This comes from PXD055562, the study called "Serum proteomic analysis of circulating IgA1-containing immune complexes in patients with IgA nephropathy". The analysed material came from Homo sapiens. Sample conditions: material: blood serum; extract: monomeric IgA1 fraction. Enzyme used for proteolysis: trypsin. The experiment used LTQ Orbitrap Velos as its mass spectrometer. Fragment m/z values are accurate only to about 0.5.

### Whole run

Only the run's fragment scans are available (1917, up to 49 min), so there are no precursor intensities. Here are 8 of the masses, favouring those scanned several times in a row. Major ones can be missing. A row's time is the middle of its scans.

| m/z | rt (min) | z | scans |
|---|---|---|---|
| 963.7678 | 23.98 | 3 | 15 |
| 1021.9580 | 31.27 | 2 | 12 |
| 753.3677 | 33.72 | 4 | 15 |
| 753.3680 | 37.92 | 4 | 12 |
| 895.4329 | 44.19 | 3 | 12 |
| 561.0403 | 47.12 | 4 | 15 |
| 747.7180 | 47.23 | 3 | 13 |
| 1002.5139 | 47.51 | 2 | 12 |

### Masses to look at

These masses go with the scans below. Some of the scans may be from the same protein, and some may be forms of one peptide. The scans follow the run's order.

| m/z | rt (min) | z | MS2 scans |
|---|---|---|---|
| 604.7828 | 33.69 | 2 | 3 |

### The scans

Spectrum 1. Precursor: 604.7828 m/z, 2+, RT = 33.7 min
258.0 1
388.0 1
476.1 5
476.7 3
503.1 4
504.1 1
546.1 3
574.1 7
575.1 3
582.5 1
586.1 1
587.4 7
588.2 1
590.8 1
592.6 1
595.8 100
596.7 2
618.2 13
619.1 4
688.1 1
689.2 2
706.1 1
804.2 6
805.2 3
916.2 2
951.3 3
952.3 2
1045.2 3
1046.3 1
Ion assignments: [(503.1, "y4"), (618.2, "y5"), (804.2, "y6"), (951.3, "y7"), (476.1, "y7++"), (706.1, "b5"), (388.0, "b3-NH3"), (574.1, "b4-NH3"), (688.1, "b5-H2O"), (916.2, "b7-NH3"), (1045.2, "b8-NH3"), (595.8, "parent-H2O++"), (504.1, "y4 isotope"), (575.1, "b4-NH3 isotope"), (619.1, "y5 isotope"), (805.2, "y6 isotope"), (952.3, "y7 isotope"), (1046.3, "b8-NH3 isotope")]
Putative IDs:
#1 QEFWDNLEK (0.99)

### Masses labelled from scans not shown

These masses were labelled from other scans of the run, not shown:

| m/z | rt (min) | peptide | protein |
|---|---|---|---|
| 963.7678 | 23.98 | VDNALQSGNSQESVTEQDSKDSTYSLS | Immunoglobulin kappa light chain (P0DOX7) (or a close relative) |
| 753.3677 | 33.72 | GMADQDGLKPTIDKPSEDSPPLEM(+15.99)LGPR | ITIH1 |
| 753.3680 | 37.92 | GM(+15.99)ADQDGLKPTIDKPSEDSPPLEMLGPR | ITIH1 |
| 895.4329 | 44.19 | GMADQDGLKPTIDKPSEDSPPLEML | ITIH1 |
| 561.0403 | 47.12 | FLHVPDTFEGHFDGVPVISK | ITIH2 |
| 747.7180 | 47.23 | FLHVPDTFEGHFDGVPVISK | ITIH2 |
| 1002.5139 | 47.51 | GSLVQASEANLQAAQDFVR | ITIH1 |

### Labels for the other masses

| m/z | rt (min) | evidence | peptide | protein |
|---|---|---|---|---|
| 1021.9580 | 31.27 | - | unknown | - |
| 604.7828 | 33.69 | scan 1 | QEFWDNLEK | APOA1 |